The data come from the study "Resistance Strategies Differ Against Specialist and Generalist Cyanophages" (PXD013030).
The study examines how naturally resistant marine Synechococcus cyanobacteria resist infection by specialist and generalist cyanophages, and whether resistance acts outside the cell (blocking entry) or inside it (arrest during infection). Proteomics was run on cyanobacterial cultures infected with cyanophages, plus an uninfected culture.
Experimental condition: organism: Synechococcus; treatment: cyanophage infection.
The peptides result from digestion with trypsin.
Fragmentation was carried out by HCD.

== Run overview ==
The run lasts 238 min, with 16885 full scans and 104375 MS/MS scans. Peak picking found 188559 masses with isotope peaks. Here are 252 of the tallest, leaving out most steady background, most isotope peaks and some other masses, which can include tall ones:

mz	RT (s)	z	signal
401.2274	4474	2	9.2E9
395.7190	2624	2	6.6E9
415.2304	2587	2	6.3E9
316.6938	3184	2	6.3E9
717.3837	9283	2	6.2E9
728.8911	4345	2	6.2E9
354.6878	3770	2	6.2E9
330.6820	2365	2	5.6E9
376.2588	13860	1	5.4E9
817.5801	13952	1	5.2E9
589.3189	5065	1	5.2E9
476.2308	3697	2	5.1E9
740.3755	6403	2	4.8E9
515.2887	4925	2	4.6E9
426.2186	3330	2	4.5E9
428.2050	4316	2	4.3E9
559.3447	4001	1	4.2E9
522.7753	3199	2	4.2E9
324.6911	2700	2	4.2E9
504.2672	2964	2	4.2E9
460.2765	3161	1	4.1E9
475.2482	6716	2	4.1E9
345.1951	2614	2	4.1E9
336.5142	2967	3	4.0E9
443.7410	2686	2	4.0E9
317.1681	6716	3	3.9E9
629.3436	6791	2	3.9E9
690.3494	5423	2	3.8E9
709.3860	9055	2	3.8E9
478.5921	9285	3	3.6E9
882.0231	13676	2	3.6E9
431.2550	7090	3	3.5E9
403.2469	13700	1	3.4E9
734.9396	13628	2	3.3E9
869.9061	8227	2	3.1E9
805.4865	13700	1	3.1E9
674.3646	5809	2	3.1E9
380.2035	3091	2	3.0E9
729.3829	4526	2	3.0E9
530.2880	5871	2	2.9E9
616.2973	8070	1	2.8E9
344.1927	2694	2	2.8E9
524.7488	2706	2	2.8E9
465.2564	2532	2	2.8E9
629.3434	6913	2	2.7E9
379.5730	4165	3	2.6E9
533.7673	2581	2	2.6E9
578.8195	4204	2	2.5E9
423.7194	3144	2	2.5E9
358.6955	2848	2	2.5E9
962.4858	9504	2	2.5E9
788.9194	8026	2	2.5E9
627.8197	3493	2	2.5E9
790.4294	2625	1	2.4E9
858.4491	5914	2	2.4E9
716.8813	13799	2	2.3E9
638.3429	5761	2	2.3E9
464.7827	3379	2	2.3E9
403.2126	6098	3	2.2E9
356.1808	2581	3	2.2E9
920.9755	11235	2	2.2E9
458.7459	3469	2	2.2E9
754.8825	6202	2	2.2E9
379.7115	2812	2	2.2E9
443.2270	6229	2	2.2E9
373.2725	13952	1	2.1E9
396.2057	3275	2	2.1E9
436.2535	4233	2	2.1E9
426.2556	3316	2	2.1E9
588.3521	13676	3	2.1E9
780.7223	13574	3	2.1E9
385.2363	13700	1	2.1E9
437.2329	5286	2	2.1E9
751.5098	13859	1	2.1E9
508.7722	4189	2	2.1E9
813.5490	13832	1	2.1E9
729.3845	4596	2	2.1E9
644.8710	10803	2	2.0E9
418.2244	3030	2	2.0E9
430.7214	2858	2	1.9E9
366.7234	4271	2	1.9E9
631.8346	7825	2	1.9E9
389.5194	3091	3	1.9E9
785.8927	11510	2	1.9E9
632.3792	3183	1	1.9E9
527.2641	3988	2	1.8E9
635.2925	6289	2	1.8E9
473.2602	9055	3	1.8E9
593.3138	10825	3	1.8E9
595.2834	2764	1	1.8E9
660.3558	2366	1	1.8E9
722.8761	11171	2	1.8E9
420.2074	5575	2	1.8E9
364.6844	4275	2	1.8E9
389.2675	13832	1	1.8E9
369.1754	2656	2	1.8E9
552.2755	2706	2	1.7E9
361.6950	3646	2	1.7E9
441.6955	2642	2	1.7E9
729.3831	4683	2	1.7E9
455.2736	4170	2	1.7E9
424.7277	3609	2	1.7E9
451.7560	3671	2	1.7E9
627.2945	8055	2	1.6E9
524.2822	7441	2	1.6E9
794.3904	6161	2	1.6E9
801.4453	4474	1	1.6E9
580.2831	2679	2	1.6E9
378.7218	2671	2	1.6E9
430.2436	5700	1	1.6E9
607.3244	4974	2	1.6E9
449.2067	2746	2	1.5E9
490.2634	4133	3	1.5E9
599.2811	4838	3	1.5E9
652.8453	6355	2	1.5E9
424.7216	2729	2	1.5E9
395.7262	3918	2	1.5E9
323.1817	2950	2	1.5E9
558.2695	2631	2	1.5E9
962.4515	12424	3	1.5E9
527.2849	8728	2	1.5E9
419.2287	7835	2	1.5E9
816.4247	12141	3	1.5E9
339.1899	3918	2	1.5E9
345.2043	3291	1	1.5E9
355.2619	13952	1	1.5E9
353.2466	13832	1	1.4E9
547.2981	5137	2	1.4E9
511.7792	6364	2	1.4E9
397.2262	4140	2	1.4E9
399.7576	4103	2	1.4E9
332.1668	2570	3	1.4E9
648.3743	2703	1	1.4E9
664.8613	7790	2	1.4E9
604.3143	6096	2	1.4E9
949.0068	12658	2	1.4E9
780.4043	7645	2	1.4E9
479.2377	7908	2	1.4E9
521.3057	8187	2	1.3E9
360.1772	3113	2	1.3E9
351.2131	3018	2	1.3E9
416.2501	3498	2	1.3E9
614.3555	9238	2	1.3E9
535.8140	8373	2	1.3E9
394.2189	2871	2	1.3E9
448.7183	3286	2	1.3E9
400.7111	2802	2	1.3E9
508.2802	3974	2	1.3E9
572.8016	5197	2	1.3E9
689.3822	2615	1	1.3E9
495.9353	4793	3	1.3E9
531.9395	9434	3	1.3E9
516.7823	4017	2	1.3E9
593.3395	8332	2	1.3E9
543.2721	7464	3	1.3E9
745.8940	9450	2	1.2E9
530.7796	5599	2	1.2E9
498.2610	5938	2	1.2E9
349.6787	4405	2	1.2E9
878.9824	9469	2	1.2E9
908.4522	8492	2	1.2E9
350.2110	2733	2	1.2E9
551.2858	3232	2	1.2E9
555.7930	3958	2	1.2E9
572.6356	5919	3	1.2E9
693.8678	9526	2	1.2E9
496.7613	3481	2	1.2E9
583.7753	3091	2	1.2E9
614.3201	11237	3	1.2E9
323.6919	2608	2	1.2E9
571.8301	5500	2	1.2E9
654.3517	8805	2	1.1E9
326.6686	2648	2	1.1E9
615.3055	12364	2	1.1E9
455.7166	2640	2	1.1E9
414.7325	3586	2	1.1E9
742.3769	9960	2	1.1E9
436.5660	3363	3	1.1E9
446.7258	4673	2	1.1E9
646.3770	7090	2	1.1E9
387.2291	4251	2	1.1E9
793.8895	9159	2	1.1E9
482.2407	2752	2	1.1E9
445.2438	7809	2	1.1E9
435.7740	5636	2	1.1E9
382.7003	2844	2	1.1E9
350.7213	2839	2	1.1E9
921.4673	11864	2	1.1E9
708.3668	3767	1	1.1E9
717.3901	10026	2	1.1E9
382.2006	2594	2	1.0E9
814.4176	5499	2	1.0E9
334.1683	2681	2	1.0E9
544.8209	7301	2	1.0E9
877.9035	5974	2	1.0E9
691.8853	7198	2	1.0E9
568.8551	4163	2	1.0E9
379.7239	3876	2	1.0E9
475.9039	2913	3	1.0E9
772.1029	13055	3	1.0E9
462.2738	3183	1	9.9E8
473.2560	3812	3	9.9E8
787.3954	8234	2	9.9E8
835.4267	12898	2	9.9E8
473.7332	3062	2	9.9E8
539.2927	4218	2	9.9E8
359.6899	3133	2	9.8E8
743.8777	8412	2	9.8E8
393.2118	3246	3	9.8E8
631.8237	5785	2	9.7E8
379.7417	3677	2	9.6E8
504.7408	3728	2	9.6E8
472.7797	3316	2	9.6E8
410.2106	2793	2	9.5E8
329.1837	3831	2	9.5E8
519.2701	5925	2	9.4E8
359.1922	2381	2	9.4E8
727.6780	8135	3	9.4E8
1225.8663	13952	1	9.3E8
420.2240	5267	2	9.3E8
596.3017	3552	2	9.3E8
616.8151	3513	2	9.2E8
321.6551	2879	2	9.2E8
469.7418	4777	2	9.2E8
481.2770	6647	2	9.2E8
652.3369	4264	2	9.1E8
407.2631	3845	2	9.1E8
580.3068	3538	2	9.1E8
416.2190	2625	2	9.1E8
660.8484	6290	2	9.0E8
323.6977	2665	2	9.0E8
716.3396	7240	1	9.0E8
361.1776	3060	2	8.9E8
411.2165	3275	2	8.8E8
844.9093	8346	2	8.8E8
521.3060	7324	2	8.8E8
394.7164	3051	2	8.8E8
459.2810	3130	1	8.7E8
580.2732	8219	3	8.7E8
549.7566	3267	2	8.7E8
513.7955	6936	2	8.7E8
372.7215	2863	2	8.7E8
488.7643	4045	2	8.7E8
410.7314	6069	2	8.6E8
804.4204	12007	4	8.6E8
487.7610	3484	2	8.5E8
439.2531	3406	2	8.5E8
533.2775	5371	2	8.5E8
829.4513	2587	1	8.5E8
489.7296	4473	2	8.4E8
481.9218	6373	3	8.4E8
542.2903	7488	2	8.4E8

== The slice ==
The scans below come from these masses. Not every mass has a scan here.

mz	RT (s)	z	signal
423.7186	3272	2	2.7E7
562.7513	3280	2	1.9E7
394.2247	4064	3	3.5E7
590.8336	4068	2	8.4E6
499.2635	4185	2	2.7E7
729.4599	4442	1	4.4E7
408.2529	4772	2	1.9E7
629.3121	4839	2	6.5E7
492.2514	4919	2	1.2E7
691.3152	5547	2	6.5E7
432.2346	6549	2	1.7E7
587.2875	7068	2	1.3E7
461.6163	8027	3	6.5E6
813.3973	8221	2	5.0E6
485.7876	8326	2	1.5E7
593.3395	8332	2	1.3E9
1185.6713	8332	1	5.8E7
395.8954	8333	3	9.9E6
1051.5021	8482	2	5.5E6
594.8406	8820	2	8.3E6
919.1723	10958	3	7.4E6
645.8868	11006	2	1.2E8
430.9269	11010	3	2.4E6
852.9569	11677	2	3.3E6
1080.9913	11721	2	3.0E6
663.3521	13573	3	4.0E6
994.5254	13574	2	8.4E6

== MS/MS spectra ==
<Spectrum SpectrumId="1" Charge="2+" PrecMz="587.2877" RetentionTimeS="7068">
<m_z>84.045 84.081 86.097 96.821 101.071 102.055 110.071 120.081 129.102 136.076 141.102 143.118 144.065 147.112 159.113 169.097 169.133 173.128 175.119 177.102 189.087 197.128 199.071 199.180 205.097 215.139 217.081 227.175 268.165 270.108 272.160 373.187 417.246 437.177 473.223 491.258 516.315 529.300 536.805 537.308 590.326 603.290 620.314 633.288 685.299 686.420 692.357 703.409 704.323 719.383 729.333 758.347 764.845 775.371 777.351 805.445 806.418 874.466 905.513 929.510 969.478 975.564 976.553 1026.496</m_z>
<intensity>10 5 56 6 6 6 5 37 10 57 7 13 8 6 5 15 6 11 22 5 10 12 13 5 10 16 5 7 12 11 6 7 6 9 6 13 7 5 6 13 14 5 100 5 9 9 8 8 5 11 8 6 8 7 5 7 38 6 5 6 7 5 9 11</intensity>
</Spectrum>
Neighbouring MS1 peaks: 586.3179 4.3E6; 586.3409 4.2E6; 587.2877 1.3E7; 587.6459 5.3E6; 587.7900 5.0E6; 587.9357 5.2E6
Ions assigned:
120.081  F immonium
136.076  Y immonium
175.119  y1
177.102  a2
205.097  b2
437.177  b4-18
603.290  y5-17
620.314  y5
719.383  y6
806.418  y7
969.478  y8
1026.496  y9
Best match: FGYSVPNAYR
Confidence: 99%

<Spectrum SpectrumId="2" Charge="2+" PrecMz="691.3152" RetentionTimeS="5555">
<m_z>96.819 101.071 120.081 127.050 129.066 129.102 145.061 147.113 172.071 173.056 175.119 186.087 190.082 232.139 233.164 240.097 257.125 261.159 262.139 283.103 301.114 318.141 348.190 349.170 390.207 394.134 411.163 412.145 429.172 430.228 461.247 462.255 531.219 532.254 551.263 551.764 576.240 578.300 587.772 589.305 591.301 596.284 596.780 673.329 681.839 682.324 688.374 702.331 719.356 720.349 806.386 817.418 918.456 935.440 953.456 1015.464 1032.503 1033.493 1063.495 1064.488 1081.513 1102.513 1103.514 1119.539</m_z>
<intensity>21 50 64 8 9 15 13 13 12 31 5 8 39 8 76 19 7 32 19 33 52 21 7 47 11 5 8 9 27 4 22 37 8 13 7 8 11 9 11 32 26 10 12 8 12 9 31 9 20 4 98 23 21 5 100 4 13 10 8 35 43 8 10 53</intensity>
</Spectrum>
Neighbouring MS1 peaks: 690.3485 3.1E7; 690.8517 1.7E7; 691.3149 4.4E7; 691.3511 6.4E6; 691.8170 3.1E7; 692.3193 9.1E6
Ions assigned:
101.071  Q immonium
120.081  F immonium
129.102  y1-18
145.061  a2
147.113  y1
173.056  b2
186.087  int. GQ
257.125  int. QQ
262.139  y2
283.103  b3-18
301.114  b3
349.170  y3
411.163  b4-18
412.145  b4-17
429.172  b4
462.255  y4
532.254  y9-18^2+
576.240  b5
591.301  y5
596.284  y10-18^2+
596.780  y10-17^2+
702.331  y6-17
719.356  y6
806.386  y7
935.440  y8-18
953.456  y8
1063.495  y9-18
1064.488  y9-17
1081.513  y9
Best match: DGQQFSQELSDK
Confidence: 99%
Likely also present: FLSNTEVQAASGR/2 at m/z 690.35, with y1 175.119, y2 232.139, b2 261.159, b3 348.190, y4 390.207, y5 461.247, y6 589.305, y7 688.374, y8 817.418, y9 918.456, y10 1032.503, y11 1119.539

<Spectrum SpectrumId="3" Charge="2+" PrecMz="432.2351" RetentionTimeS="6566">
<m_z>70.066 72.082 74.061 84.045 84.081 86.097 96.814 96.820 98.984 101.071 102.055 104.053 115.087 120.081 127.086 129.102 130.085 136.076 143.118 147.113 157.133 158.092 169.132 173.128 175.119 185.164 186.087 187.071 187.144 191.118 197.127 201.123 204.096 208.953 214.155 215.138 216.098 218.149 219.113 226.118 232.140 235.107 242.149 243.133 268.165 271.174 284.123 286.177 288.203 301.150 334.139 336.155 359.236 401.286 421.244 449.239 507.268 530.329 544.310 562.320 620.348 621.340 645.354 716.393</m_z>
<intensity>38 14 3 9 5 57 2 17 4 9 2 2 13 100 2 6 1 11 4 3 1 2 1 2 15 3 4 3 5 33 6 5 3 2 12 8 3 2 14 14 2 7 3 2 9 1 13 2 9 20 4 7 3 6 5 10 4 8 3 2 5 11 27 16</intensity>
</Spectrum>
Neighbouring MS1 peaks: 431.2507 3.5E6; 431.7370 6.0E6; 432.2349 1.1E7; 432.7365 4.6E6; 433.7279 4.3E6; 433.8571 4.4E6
Ions assigned:
84.045  E-18 immonium
86.097  L/I immonium
102.055  E immonium
120.081  F immonium
158.092  y1-17
175.119  y1
187.071  int. AD
191.118  a2
215.138  int. EL-28
219.113  b2
243.133  int. EL
271.174  y2-17
288.203  y2
334.139  b3
401.286  y3
530.329  y4
645.354  y5
716.393  y6
Best match: FADELLR
Confidence: 99%

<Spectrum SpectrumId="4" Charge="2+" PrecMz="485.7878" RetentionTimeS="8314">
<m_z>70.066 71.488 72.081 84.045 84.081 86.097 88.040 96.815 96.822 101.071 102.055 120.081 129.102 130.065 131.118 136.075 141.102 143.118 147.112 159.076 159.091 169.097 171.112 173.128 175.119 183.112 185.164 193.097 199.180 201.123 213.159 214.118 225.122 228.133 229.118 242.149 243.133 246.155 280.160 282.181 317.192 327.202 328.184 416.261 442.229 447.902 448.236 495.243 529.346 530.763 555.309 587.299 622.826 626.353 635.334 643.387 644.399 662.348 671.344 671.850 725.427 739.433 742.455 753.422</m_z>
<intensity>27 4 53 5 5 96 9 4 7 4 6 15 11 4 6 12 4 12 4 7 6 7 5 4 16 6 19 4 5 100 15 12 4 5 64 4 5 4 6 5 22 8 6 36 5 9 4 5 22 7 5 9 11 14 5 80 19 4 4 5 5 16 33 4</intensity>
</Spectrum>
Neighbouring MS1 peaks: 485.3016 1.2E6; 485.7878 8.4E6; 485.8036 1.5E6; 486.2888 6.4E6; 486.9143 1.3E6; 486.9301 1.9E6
Ions assigned:
72.081  V immonium
86.097  L/I immonium
88.040  a1
143.118  int. VA-28
171.112  int. VA
175.119  y1
185.164  int. LV-28
201.123  a2
213.159  int. LV
214.118  int. VN
228.133  int. NL
229.118  b2
242.149  int. VAA
246.155  y2
317.192  y3
327.202  int. LVN
328.184  b3
416.261  y4
442.229  b4
529.346  y5
555.309  b5
643.387  y6
742.455  y7
Best match: DLVNLVAAR
Confidence: 99%

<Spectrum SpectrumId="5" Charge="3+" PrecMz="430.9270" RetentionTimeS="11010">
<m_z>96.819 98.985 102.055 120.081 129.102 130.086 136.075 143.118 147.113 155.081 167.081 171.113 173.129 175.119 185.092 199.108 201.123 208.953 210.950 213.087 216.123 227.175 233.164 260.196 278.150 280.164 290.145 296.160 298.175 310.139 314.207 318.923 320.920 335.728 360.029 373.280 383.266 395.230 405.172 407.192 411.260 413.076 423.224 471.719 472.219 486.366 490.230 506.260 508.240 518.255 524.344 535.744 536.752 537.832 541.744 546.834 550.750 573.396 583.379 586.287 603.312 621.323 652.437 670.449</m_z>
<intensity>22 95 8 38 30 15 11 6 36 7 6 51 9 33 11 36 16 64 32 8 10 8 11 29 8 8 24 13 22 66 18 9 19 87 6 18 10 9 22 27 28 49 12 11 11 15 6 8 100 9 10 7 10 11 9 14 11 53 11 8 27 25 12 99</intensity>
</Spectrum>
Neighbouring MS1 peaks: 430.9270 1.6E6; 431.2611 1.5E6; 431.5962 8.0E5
Ions assigned:
129.102  y1-18
130.086  y1-17
147.113  y1
167.081  int. PS-18
171.113  a2
173.129  int. SL-28
185.092  int. PS
199.108  b2
201.123  int. SL
213.087  int. PD
227.175  int. LL
260.196  y2
278.150  b3-18
280.164  int. LPS-18
296.160  b3
298.175  int. LPS
310.139  int. PPD
314.207  int. SLL
335.728  y6^2+
373.280  y3
383.266  y7-18^2+
407.192  int. PPPD
411.260  int. LPSL
423.224  int. PPDL
486.366  y4
490.230  b5-18
508.240  b5
524.344  int. PSLLL
537.832  y10-18^2+
546.834  y10^2+
573.396  y5
603.312  b6-18
621.323  b6
652.437  y6-18
670.449  y6
Best match: TPPPDLPSLLLK
Confidence: 99%

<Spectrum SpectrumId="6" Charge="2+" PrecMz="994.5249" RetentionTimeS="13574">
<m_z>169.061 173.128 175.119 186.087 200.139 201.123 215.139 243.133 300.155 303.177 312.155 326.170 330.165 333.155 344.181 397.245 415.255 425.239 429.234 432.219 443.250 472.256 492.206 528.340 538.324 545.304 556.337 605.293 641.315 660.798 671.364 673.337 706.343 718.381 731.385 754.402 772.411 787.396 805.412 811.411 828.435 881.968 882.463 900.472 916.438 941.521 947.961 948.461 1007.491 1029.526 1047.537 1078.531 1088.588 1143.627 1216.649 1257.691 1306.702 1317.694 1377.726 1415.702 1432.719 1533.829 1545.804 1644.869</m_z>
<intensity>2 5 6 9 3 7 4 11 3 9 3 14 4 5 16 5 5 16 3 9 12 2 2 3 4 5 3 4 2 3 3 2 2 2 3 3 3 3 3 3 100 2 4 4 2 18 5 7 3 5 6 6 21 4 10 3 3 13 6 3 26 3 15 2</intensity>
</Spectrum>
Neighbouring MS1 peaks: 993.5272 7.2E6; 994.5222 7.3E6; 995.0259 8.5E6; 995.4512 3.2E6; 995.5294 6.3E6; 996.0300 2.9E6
Ions assigned:
173.128  int. TV-28
175.119  y1
201.123  int. TV
215.139  a2
243.133  b2
303.177  y2
312.155  int. ETV-18
326.170  b3-18
330.165  int. ETV
344.181  b3
415.255  a4
425.239  b4-18
429.234  int. TVID
432.219  y3
443.250  b4
492.206  int. DTQF
528.340  a5
538.324  b5-18
545.304  y4
556.337  b5
671.364  b6
731.385  y5
754.402  b7-18
772.411  b7
811.411  y6-17
828.435  y6
882.463  b8-18
900.472  b8
941.521  y7
1029.526  b9-18
1047.537  b9
1088.588  y8
1216.649  y9
1317.694  y10
1415.702  y11-17
1432.719  y11
1545.804  y12
1644.869  y13
Best match: LETVIDTQFIPWLEQR
Confidence: 99%

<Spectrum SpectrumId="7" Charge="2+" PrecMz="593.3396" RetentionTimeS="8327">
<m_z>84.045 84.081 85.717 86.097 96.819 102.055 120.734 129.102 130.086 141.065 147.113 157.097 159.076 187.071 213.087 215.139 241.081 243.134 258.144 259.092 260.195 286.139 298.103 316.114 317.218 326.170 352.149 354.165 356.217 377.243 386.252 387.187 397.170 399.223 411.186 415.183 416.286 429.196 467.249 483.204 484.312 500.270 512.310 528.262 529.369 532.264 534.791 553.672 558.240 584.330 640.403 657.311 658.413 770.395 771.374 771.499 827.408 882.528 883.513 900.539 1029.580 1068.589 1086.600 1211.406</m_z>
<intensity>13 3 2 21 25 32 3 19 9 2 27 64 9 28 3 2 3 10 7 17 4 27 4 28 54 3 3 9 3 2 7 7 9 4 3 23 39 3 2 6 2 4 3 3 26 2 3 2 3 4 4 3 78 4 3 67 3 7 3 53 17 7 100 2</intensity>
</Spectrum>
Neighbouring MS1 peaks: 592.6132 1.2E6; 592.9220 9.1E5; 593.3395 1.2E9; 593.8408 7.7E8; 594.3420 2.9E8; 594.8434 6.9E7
Ions assigned:
84.045  E-18 immonium
84.081  K-17 immonium
86.097  L/I immonium
102.055  E immonium
129.102  a2
130.086  y1-17
147.113  y1
157.097  b2
159.076  int. GE-28
187.071  int. GE
215.139  int. EI-28
241.081  int. EE-18
243.134  int. EI
258.144  a3
259.092  int. EE
260.195  y2
286.139  b3
298.103  int. GEE-18
316.114  int. GEE
317.218  y3
356.217  int. IEI
377.243  y7-18^2+
386.252  y7^2+
387.187  a4
397.170  b4-18
399.223  int. EIVG
415.183  b4
416.286  y4
429.196  int. GEEI
500.270  a5
528.262  b5
529.369  y5
584.330  precursor-18^2+
640.403  y6-18
657.311  b6
658.413  y6
770.395  b7
771.499  y7
882.528  y8-18
883.513  y8-17
900.539  y8
1029.580  y9
1068.589  y10-18
1086.600  y10
Best match: VGEEIEIVGIK
Confidence: 99%

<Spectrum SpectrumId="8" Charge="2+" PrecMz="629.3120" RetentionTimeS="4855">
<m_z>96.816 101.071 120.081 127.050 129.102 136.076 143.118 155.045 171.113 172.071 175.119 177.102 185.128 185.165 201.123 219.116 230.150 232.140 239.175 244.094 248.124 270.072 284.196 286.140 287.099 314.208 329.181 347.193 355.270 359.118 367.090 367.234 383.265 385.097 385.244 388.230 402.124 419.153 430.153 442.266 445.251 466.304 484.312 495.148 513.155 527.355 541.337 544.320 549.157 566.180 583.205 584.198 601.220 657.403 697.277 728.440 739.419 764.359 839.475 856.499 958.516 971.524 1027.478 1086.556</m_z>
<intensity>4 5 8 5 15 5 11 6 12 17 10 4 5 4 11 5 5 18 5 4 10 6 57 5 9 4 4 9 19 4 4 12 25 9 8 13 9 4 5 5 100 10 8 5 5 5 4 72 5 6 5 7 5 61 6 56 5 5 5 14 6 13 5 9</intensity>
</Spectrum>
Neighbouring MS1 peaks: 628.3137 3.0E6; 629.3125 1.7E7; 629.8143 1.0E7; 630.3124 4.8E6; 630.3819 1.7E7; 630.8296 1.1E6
Ions assigned:
101.071  Q immonium
155.045  b2-17
172.071  b2
175.119  y1
185.128  int. AL
232.140  y2
244.094  int. DQ
270.072  b3-17
284.196  int. ALV
287.099  b3
359.118  int. DDQ
385.097  b4-17
388.230  y4
402.124  b4
430.153  int. DDQA
445.251  y5
513.155  b5-17
544.320  y6
583.205  b6-18
584.198  b6-17
601.220  b6
657.403  y7
697.277  b7-17
728.440  y8
839.475  y9-17
856.499  y9
971.524  y10
1086.556  y11
Best match: GNDDQALVGGVGR
Confidence: 99%

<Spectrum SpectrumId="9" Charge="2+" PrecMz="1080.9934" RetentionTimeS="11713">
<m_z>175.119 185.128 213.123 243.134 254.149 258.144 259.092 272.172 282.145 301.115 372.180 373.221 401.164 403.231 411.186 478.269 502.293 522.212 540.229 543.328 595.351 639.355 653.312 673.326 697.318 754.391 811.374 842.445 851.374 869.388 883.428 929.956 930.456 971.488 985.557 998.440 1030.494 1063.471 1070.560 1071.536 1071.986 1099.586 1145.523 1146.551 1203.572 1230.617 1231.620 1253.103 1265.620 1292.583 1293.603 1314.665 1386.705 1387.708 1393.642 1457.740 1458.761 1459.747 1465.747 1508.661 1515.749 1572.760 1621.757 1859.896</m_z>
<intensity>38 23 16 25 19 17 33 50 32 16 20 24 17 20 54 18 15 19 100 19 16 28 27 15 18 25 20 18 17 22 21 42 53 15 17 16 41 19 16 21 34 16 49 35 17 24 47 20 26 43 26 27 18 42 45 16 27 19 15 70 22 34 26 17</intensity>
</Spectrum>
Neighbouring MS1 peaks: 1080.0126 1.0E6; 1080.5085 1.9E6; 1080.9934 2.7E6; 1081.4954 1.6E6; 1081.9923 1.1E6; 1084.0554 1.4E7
Ions assigned:
243.134  int. LE
254.149  a3
258.144  y2-17
259.092  int. EE
282.145  b3
403.231  y3
411.186  b4
502.293  y4
522.212  b5-18
540.229  b5
639.355  y5
653.312  b6
697.318  y11^2+
754.391  y6
811.374  y13^2+
851.374  b8-18
869.388  b8
883.428  y7
998.440  b9-18
1030.494  y8
1071.986  precursor-18^2+
1145.523  y9
1292.583  y10
1393.642  y11
1508.661  y12
1621.757  y13
Best match: (pyro)-QGLEELDTFDFEDHVQQK
Confidence: 99%

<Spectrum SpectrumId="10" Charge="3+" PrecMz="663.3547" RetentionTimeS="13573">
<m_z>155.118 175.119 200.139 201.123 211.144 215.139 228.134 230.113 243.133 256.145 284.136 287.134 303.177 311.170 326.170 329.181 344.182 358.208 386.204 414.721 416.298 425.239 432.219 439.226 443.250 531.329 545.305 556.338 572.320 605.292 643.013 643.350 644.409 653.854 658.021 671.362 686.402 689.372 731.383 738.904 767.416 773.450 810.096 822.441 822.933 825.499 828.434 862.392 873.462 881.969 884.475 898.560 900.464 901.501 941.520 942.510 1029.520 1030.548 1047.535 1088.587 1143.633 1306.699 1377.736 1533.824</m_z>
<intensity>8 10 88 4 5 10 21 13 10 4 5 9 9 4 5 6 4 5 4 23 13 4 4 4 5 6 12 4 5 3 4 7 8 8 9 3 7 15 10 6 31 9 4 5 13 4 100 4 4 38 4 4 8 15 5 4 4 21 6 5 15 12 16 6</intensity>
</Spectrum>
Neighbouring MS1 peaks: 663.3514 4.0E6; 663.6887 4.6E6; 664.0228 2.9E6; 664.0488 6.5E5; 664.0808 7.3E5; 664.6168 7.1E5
The same neutral mass as scan 6, in a different charge state and at about the same time. Shared peaks include scan 6's y1, y2, y3, y4, y5, y6, y7 and y8.
Ions assigned:
175.119  y1
215.139  a2
243.133  b2
303.177  y2
326.170  b3-18
344.182  b3
414.721  y6^2+
425.239  b4-18
432.219  y3
443.250  b4
545.305  y4
556.338  b5
671.362  b6
731.383  y5
822.933  y13^2+
828.434  y6
873.462  y14^2+
900.464  b8
941.520  y7
1029.520  b9-18
1047.535  b9
1088.587  y8
Best match: LETVIDTQFIPWLEQR
Confidence: 99%

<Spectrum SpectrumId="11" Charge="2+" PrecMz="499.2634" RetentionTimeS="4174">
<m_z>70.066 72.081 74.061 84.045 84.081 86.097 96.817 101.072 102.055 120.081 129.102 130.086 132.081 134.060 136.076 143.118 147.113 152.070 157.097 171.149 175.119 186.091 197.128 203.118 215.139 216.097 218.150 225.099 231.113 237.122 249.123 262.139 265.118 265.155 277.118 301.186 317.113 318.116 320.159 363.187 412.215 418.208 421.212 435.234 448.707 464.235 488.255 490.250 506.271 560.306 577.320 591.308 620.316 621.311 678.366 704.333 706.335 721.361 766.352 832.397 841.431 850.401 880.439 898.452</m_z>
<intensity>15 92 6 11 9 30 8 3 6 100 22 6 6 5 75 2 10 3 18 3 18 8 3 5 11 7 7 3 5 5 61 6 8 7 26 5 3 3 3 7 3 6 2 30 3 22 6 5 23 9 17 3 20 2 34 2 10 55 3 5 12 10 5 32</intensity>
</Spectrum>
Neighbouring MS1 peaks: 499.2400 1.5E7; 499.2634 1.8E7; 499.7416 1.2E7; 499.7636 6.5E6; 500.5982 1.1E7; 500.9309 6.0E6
Ions assigned:
72.081  V immonium
74.061  T immonium
84.081  K-17 immonium
86.097  L/I immonium
129.102  a2
130.086  y1-17
136.076  Y immonium
147.113  y1
157.097  b2
197.128  int. TI-18
215.139  int. TI
237.122  int. YT-28
262.139  y2
265.118  int. YT
320.159  b3
363.187  y3
412.215  y7-18^2+
421.212  b4
464.235  y4
577.320  y5
678.366  y6
841.431  y7
880.439  y8-18
898.452  y8
Best match: VGYTITTDK
Confidence: 99%

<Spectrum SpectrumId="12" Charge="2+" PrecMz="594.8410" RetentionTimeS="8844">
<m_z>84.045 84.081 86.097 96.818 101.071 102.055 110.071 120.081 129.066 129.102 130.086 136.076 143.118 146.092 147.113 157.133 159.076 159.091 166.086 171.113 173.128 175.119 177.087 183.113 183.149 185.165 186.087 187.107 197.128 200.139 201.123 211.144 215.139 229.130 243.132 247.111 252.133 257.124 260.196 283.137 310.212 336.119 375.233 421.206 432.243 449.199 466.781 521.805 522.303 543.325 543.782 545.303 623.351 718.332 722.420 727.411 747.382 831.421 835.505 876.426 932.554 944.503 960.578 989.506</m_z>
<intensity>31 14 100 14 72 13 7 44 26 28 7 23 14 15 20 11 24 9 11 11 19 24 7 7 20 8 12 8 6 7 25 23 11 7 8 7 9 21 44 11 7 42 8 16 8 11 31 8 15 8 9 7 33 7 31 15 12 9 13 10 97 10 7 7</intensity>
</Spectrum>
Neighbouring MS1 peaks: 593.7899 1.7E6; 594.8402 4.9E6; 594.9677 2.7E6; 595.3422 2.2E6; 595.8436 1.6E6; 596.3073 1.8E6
Ions assigned:
84.045  Q-17 immonium
86.097  L/I immonium
101.071  a2
120.081  F immonium
129.066  b2
173.128  int. VT-28
175.119  y1
183.113  int. VT-18
183.149  int. PL-28
186.087  int. GQ
201.123  int. VT
211.144  int. PL
229.130  a3
257.124  b3
283.137  int. GQP
310.212  int. PLV
375.233  y3
466.781  y8^2+
521.805  y9-18^2+
522.303  y4
623.351  y5
722.420  y6
835.505  y7
932.554  y8
Best match: AGQPLVTFISR
Confidence: 99%

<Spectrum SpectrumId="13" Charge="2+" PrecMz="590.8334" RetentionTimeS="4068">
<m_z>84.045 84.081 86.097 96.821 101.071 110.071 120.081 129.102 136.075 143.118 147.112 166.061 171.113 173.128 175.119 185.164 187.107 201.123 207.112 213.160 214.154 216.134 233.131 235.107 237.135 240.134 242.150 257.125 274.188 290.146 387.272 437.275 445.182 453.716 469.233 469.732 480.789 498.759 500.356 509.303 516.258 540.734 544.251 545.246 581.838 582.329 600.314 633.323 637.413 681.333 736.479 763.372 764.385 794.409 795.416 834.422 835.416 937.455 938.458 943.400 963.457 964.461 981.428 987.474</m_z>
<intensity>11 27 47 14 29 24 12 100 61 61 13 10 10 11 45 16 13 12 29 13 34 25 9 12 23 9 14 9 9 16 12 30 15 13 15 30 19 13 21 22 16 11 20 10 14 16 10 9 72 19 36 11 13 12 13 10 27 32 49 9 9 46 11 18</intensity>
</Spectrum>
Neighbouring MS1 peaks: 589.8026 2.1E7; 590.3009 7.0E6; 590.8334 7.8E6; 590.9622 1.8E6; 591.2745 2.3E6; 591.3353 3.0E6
Ions assigned:
86.097  L/I immonium
110.071  H immonium
136.075  Y immonium
175.119  y1
274.188  y2
387.272  y3
437.275  y7^2+
445.182  b4
480.789  y8^2+
500.356  y4
509.303  y9^2+
516.258  a5
544.251  b5
637.413  y5
736.479  y6
Best match: YGSHVHLIVR
Confidence: 99%

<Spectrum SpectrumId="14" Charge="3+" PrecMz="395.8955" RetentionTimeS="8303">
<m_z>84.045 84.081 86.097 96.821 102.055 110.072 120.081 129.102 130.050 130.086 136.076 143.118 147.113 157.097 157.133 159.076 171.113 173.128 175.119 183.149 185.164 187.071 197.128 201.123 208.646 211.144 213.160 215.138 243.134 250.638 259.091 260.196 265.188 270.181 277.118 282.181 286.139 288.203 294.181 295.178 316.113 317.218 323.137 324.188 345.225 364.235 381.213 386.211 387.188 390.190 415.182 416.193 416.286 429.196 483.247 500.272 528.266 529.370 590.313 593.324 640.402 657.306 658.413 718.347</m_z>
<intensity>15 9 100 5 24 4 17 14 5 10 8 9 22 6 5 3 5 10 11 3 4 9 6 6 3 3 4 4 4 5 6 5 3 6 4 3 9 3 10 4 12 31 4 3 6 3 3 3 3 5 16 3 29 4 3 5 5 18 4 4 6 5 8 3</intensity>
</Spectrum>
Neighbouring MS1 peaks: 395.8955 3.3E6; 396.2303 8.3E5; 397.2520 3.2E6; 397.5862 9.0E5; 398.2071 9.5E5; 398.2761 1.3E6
The same neutral mass as scan 7, at another charge and at about the same time. Recurring here: that scan's b5, b6, y1, y2, y3, y4, y5 and y6.
Ions assigned:
84.045  E-18 immonium
84.081  K-17 immonium
86.097  L/I immonium
102.055  E immonium
129.102  a2
130.086  y1-17
143.118  int. GI-28
147.113  y1
157.097  b2
159.076  int. GE-28
171.113  int. GI
185.164  int. IV-28
187.071  int. GE
208.646  y4^2+
213.160  int. IV
215.138  int. EI-28
243.134  int. EI
259.091  int. EE
260.196  y2
265.188  y5^2+
270.181  int. IVG
286.139  b3
316.113  int. GEE
317.218  y3
387.188  a4
415.182  b4
416.286  y4
429.196  int. GEEI
500.272  a5
528.266  b5
529.370  y5
640.402  y6-18
657.306  b6
658.413  y6
Best match: VGEEIEIVGIK
Confidence: 99%

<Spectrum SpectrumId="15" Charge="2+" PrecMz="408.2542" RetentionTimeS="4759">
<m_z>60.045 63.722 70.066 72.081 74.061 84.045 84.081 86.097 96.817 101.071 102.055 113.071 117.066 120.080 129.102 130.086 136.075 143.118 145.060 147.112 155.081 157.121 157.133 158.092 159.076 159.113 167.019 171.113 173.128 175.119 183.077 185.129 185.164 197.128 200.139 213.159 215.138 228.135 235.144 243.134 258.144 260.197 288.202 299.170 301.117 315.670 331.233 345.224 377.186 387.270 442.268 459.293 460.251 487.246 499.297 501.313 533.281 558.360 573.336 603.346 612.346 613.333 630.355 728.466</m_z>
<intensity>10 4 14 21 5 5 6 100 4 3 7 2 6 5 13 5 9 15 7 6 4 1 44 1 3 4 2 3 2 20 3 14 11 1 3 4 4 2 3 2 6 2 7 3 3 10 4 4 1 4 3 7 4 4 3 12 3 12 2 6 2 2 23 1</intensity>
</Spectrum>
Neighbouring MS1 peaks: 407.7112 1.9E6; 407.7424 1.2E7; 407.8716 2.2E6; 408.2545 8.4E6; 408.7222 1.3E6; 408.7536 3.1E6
Ions assigned:
60.045  a1
72.081  V immonium
84.045  Q-17 immonium
84.081  K-17 immonium
86.097  L/I immonium
101.071  Q immonium
117.066  a2
129.102  y1-18
130.086  y1-17
145.060  b2
147.112  y1
258.144  b3
260.197  y2
299.170  int. VQA
331.233  y3
442.268  y4-17
459.293  y4
558.360  y5
728.466  y7
Best match: SGLVQALK
Confidence: 98%

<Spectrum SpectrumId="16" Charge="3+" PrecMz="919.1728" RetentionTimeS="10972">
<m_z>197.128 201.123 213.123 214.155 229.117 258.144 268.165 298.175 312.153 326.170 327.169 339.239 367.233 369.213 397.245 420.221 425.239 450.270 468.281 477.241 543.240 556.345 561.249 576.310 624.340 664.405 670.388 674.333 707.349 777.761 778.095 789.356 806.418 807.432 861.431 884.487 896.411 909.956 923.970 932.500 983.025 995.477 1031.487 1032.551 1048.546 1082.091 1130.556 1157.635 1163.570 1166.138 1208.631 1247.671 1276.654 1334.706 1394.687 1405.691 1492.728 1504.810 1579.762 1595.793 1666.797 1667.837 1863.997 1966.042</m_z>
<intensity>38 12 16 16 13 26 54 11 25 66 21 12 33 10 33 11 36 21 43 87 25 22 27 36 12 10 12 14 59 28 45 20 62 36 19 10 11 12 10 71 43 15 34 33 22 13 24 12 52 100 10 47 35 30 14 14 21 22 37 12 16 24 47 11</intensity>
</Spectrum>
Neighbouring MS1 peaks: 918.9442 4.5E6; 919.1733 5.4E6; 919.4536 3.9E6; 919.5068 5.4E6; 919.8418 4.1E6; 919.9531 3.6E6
Ions assigned:
201.123  a2
229.117  b2
258.144  int. GLS
268.165  int. VPA
298.175  a3
312.153  int. DPV
326.170  b3
367.233  int. VPAV
397.245  a4
425.239  b4
468.281  int. PAVVT
556.345  y5
624.340  y11^2+
670.388  y6
932.500  y17^2+
983.025  y18^2+
1032.551  y19^2+
1082.091  y20^2+
1166.138  y22^2+
1247.671  y11
1334.706  y12
1504.810  y14
1863.997  y17
Best match: LDPVPAVVTPVYGLSPETIHNPNVVK
Confidence: 99%

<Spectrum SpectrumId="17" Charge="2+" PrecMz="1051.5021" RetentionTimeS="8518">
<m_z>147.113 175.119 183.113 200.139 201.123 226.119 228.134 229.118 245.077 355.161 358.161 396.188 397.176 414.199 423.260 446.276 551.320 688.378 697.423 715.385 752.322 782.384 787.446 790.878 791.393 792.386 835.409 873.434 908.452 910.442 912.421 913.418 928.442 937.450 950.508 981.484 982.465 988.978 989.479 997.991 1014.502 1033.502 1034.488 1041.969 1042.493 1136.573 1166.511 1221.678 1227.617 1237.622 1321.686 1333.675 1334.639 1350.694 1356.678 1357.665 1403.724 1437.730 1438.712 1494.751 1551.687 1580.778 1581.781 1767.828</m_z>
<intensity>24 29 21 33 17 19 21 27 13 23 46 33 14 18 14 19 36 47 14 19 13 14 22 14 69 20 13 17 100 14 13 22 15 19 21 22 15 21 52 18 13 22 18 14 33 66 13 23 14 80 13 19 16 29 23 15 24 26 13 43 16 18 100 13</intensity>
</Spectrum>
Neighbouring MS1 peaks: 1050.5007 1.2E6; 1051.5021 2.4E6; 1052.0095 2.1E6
Ions assigned:
147.113  y1
201.123  a2
229.118  b2
245.077  int. DE
358.161  b3
423.260  y3
551.320  y5
688.378  y6
782.384  y15-18^2+
787.446  y7
791.393  y15^2+
928.442  y17-18^2+
937.450  y17^2+
950.508  y8
1042.493  precursor-18^2+
1136.573  y10
1237.622  y11
1333.675  y12-17
1350.694  y12
1437.730  y13
1494.751  y14
1551.687  b14
1581.781  y15
Best match: IDEYSGSLTGEYVHGAYLK
Confidence: 99%

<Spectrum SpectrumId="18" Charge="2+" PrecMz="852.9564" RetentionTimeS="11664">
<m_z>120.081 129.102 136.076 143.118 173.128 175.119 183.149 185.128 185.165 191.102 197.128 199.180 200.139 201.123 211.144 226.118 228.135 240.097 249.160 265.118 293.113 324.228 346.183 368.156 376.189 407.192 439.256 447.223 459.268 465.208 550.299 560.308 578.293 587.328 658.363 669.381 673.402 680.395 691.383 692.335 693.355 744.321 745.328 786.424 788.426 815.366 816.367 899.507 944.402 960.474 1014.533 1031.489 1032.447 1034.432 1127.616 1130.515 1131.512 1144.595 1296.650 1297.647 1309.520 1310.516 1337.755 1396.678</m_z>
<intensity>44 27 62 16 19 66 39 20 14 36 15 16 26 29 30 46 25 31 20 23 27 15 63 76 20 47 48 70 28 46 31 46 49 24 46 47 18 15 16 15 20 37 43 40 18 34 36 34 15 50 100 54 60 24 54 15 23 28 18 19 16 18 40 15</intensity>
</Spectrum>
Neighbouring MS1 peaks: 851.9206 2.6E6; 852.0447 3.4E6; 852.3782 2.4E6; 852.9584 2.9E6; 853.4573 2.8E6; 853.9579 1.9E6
Ions assigned:
175.119  y1
228.135  int. IGG
240.097  b2
324.228  int. PLL
346.183  y4
368.156  b3
439.256  int. PLLD
459.268  y5
465.208  b4
550.299  a5
578.293  b5
587.328  y6
658.363  y7
669.381  y13^2+
680.395  int. PLLDLQ
691.383  b6
786.424  y8
899.507  y9
1014.533  y10
1127.616  y11
1337.755  y13
Best match: (pyro)-QQQPLLDLQAQIGGGR
Confidence: 99%

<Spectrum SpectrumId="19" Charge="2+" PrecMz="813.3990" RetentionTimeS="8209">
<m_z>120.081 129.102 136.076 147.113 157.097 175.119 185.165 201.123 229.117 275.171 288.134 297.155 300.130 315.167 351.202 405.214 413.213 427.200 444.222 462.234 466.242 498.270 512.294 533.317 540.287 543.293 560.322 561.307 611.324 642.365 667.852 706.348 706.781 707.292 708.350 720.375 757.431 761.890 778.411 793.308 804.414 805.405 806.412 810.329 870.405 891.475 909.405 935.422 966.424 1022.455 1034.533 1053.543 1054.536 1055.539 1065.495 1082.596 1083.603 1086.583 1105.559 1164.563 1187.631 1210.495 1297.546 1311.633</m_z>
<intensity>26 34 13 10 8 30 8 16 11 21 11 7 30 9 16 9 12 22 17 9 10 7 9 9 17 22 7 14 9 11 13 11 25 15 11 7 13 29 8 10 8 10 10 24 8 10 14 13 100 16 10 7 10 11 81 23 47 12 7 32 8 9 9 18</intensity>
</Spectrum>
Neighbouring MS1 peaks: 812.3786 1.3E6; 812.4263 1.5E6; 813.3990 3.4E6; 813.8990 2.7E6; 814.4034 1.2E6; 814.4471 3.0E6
Ions assigned:
120.081  F immonium
129.102  a2
136.076  Y immonium
157.097  b2
175.119  y1
297.155  b4-18
315.167  b4
405.214  int. VGTF
444.222  b5-18
462.234  b5
466.242  y3
543.293  b6-18
561.307  b6
642.365  b7-18
793.308  y6-17
810.329  y6
909.405  y7
966.424  y8
1065.495  y9
1164.563  y10
1311.633  y11
Best match: GVGTFVVGVNDDQYR
Confidence: 99%

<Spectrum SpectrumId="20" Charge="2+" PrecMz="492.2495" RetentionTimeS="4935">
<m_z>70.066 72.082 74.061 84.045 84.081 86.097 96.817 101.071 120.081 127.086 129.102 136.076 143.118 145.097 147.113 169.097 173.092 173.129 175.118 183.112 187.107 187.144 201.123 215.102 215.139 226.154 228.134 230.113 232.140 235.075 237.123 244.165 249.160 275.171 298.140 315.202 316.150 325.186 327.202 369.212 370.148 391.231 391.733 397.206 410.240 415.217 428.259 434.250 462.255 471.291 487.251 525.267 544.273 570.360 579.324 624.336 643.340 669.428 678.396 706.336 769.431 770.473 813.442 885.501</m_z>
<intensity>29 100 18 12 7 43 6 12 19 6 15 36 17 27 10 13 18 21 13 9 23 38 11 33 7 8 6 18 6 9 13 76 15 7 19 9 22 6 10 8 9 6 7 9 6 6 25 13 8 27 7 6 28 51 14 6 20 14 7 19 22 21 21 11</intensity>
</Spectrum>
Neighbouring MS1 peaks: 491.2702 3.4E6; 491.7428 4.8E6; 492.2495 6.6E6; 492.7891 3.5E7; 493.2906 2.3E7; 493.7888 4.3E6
Ions assigned:
72.082  V immonium
86.097  L/I immonium
136.076  Y immonium
175.118  y1
232.140  y2
235.075  b2
579.324  y5
678.396  y6
Best match: M(ox)SAVYALGR
Confidence: 90%
Likely also present: VDTVVGAVPK/2 at m/z 492.79, with y1 147.113, b2 215.102, y2 244.165, b3 316.150, b4 415.217, y5 471.291, y6 570.360, y7 669.428, y8 770.473, y9 885.501

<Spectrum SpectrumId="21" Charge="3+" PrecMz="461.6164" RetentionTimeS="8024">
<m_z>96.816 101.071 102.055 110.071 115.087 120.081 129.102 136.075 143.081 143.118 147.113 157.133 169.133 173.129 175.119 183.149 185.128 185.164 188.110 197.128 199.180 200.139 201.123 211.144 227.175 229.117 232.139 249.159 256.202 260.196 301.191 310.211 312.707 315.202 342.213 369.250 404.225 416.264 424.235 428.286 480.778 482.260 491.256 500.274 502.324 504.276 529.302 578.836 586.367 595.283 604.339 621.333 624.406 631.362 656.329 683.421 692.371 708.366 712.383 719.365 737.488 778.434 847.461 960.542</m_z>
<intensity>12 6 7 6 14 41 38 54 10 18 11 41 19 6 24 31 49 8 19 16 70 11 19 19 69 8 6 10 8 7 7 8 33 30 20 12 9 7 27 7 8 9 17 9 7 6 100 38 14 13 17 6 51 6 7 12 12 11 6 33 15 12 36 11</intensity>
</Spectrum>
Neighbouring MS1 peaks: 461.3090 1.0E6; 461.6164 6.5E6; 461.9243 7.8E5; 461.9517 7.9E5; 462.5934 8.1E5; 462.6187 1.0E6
Ions assigned:
175.119  y1
199.180  a2
227.175  b2
310.211  int. LVP
404.225  y4
424.235  y8^2+
480.778  y9^2+
491.256  y5
529.302  y10^2+
578.836  y11^2+
604.339  y6
719.365  y7
847.461  y8
960.542  y9
Best match: ILVPIKDLSASAR
Confidence: 99%
Likely also present: AILPVLPAK/2 at m/z 461.31, with y1 147.113, b2 185.128, y3 315.202, y4 428.286, y6 624.406, y7 737.488

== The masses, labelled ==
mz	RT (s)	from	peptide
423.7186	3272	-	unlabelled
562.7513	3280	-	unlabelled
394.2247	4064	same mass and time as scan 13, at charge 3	YGSHVHLIVR
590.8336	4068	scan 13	YGSHVHLIVR
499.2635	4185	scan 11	VGYTITTDK
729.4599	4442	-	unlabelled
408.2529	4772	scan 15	SGLVQALK
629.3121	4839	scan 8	GNDDQALVGGVGR
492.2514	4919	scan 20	M(ox)SAVYALGR
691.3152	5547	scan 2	DGQQFSQELSDK
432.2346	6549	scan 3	FADELLR
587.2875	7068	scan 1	FGYSVPNAYR
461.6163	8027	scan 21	ILVPIKDLSASAR
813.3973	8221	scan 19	GVGTFVVGVNDDQYR
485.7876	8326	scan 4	DLVNLVAAR
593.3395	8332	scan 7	VGEEIEIVGIK
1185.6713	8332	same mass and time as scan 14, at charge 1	VGEEIEIVGIK
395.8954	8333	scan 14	VGEEIEIVGIK
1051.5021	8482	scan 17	IDEYSGSLTGEYVHGAYLK
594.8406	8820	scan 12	AGQPLVTFISR
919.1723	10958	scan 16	LDPVPAVVTPVYGLSPETIHNPNVVK
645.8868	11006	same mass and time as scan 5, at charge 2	TPPPDLPSLLLK
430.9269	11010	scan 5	TPPPDLPSLLLK
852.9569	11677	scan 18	(pyro)-QQQPLLDLQAQIGGGR
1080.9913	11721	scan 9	(pyro)-QGLEELDTFDFEDHVQQK
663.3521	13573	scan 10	LETVIDTQFIPWLEQR
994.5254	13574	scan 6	LETVIDTQFIPWLEQR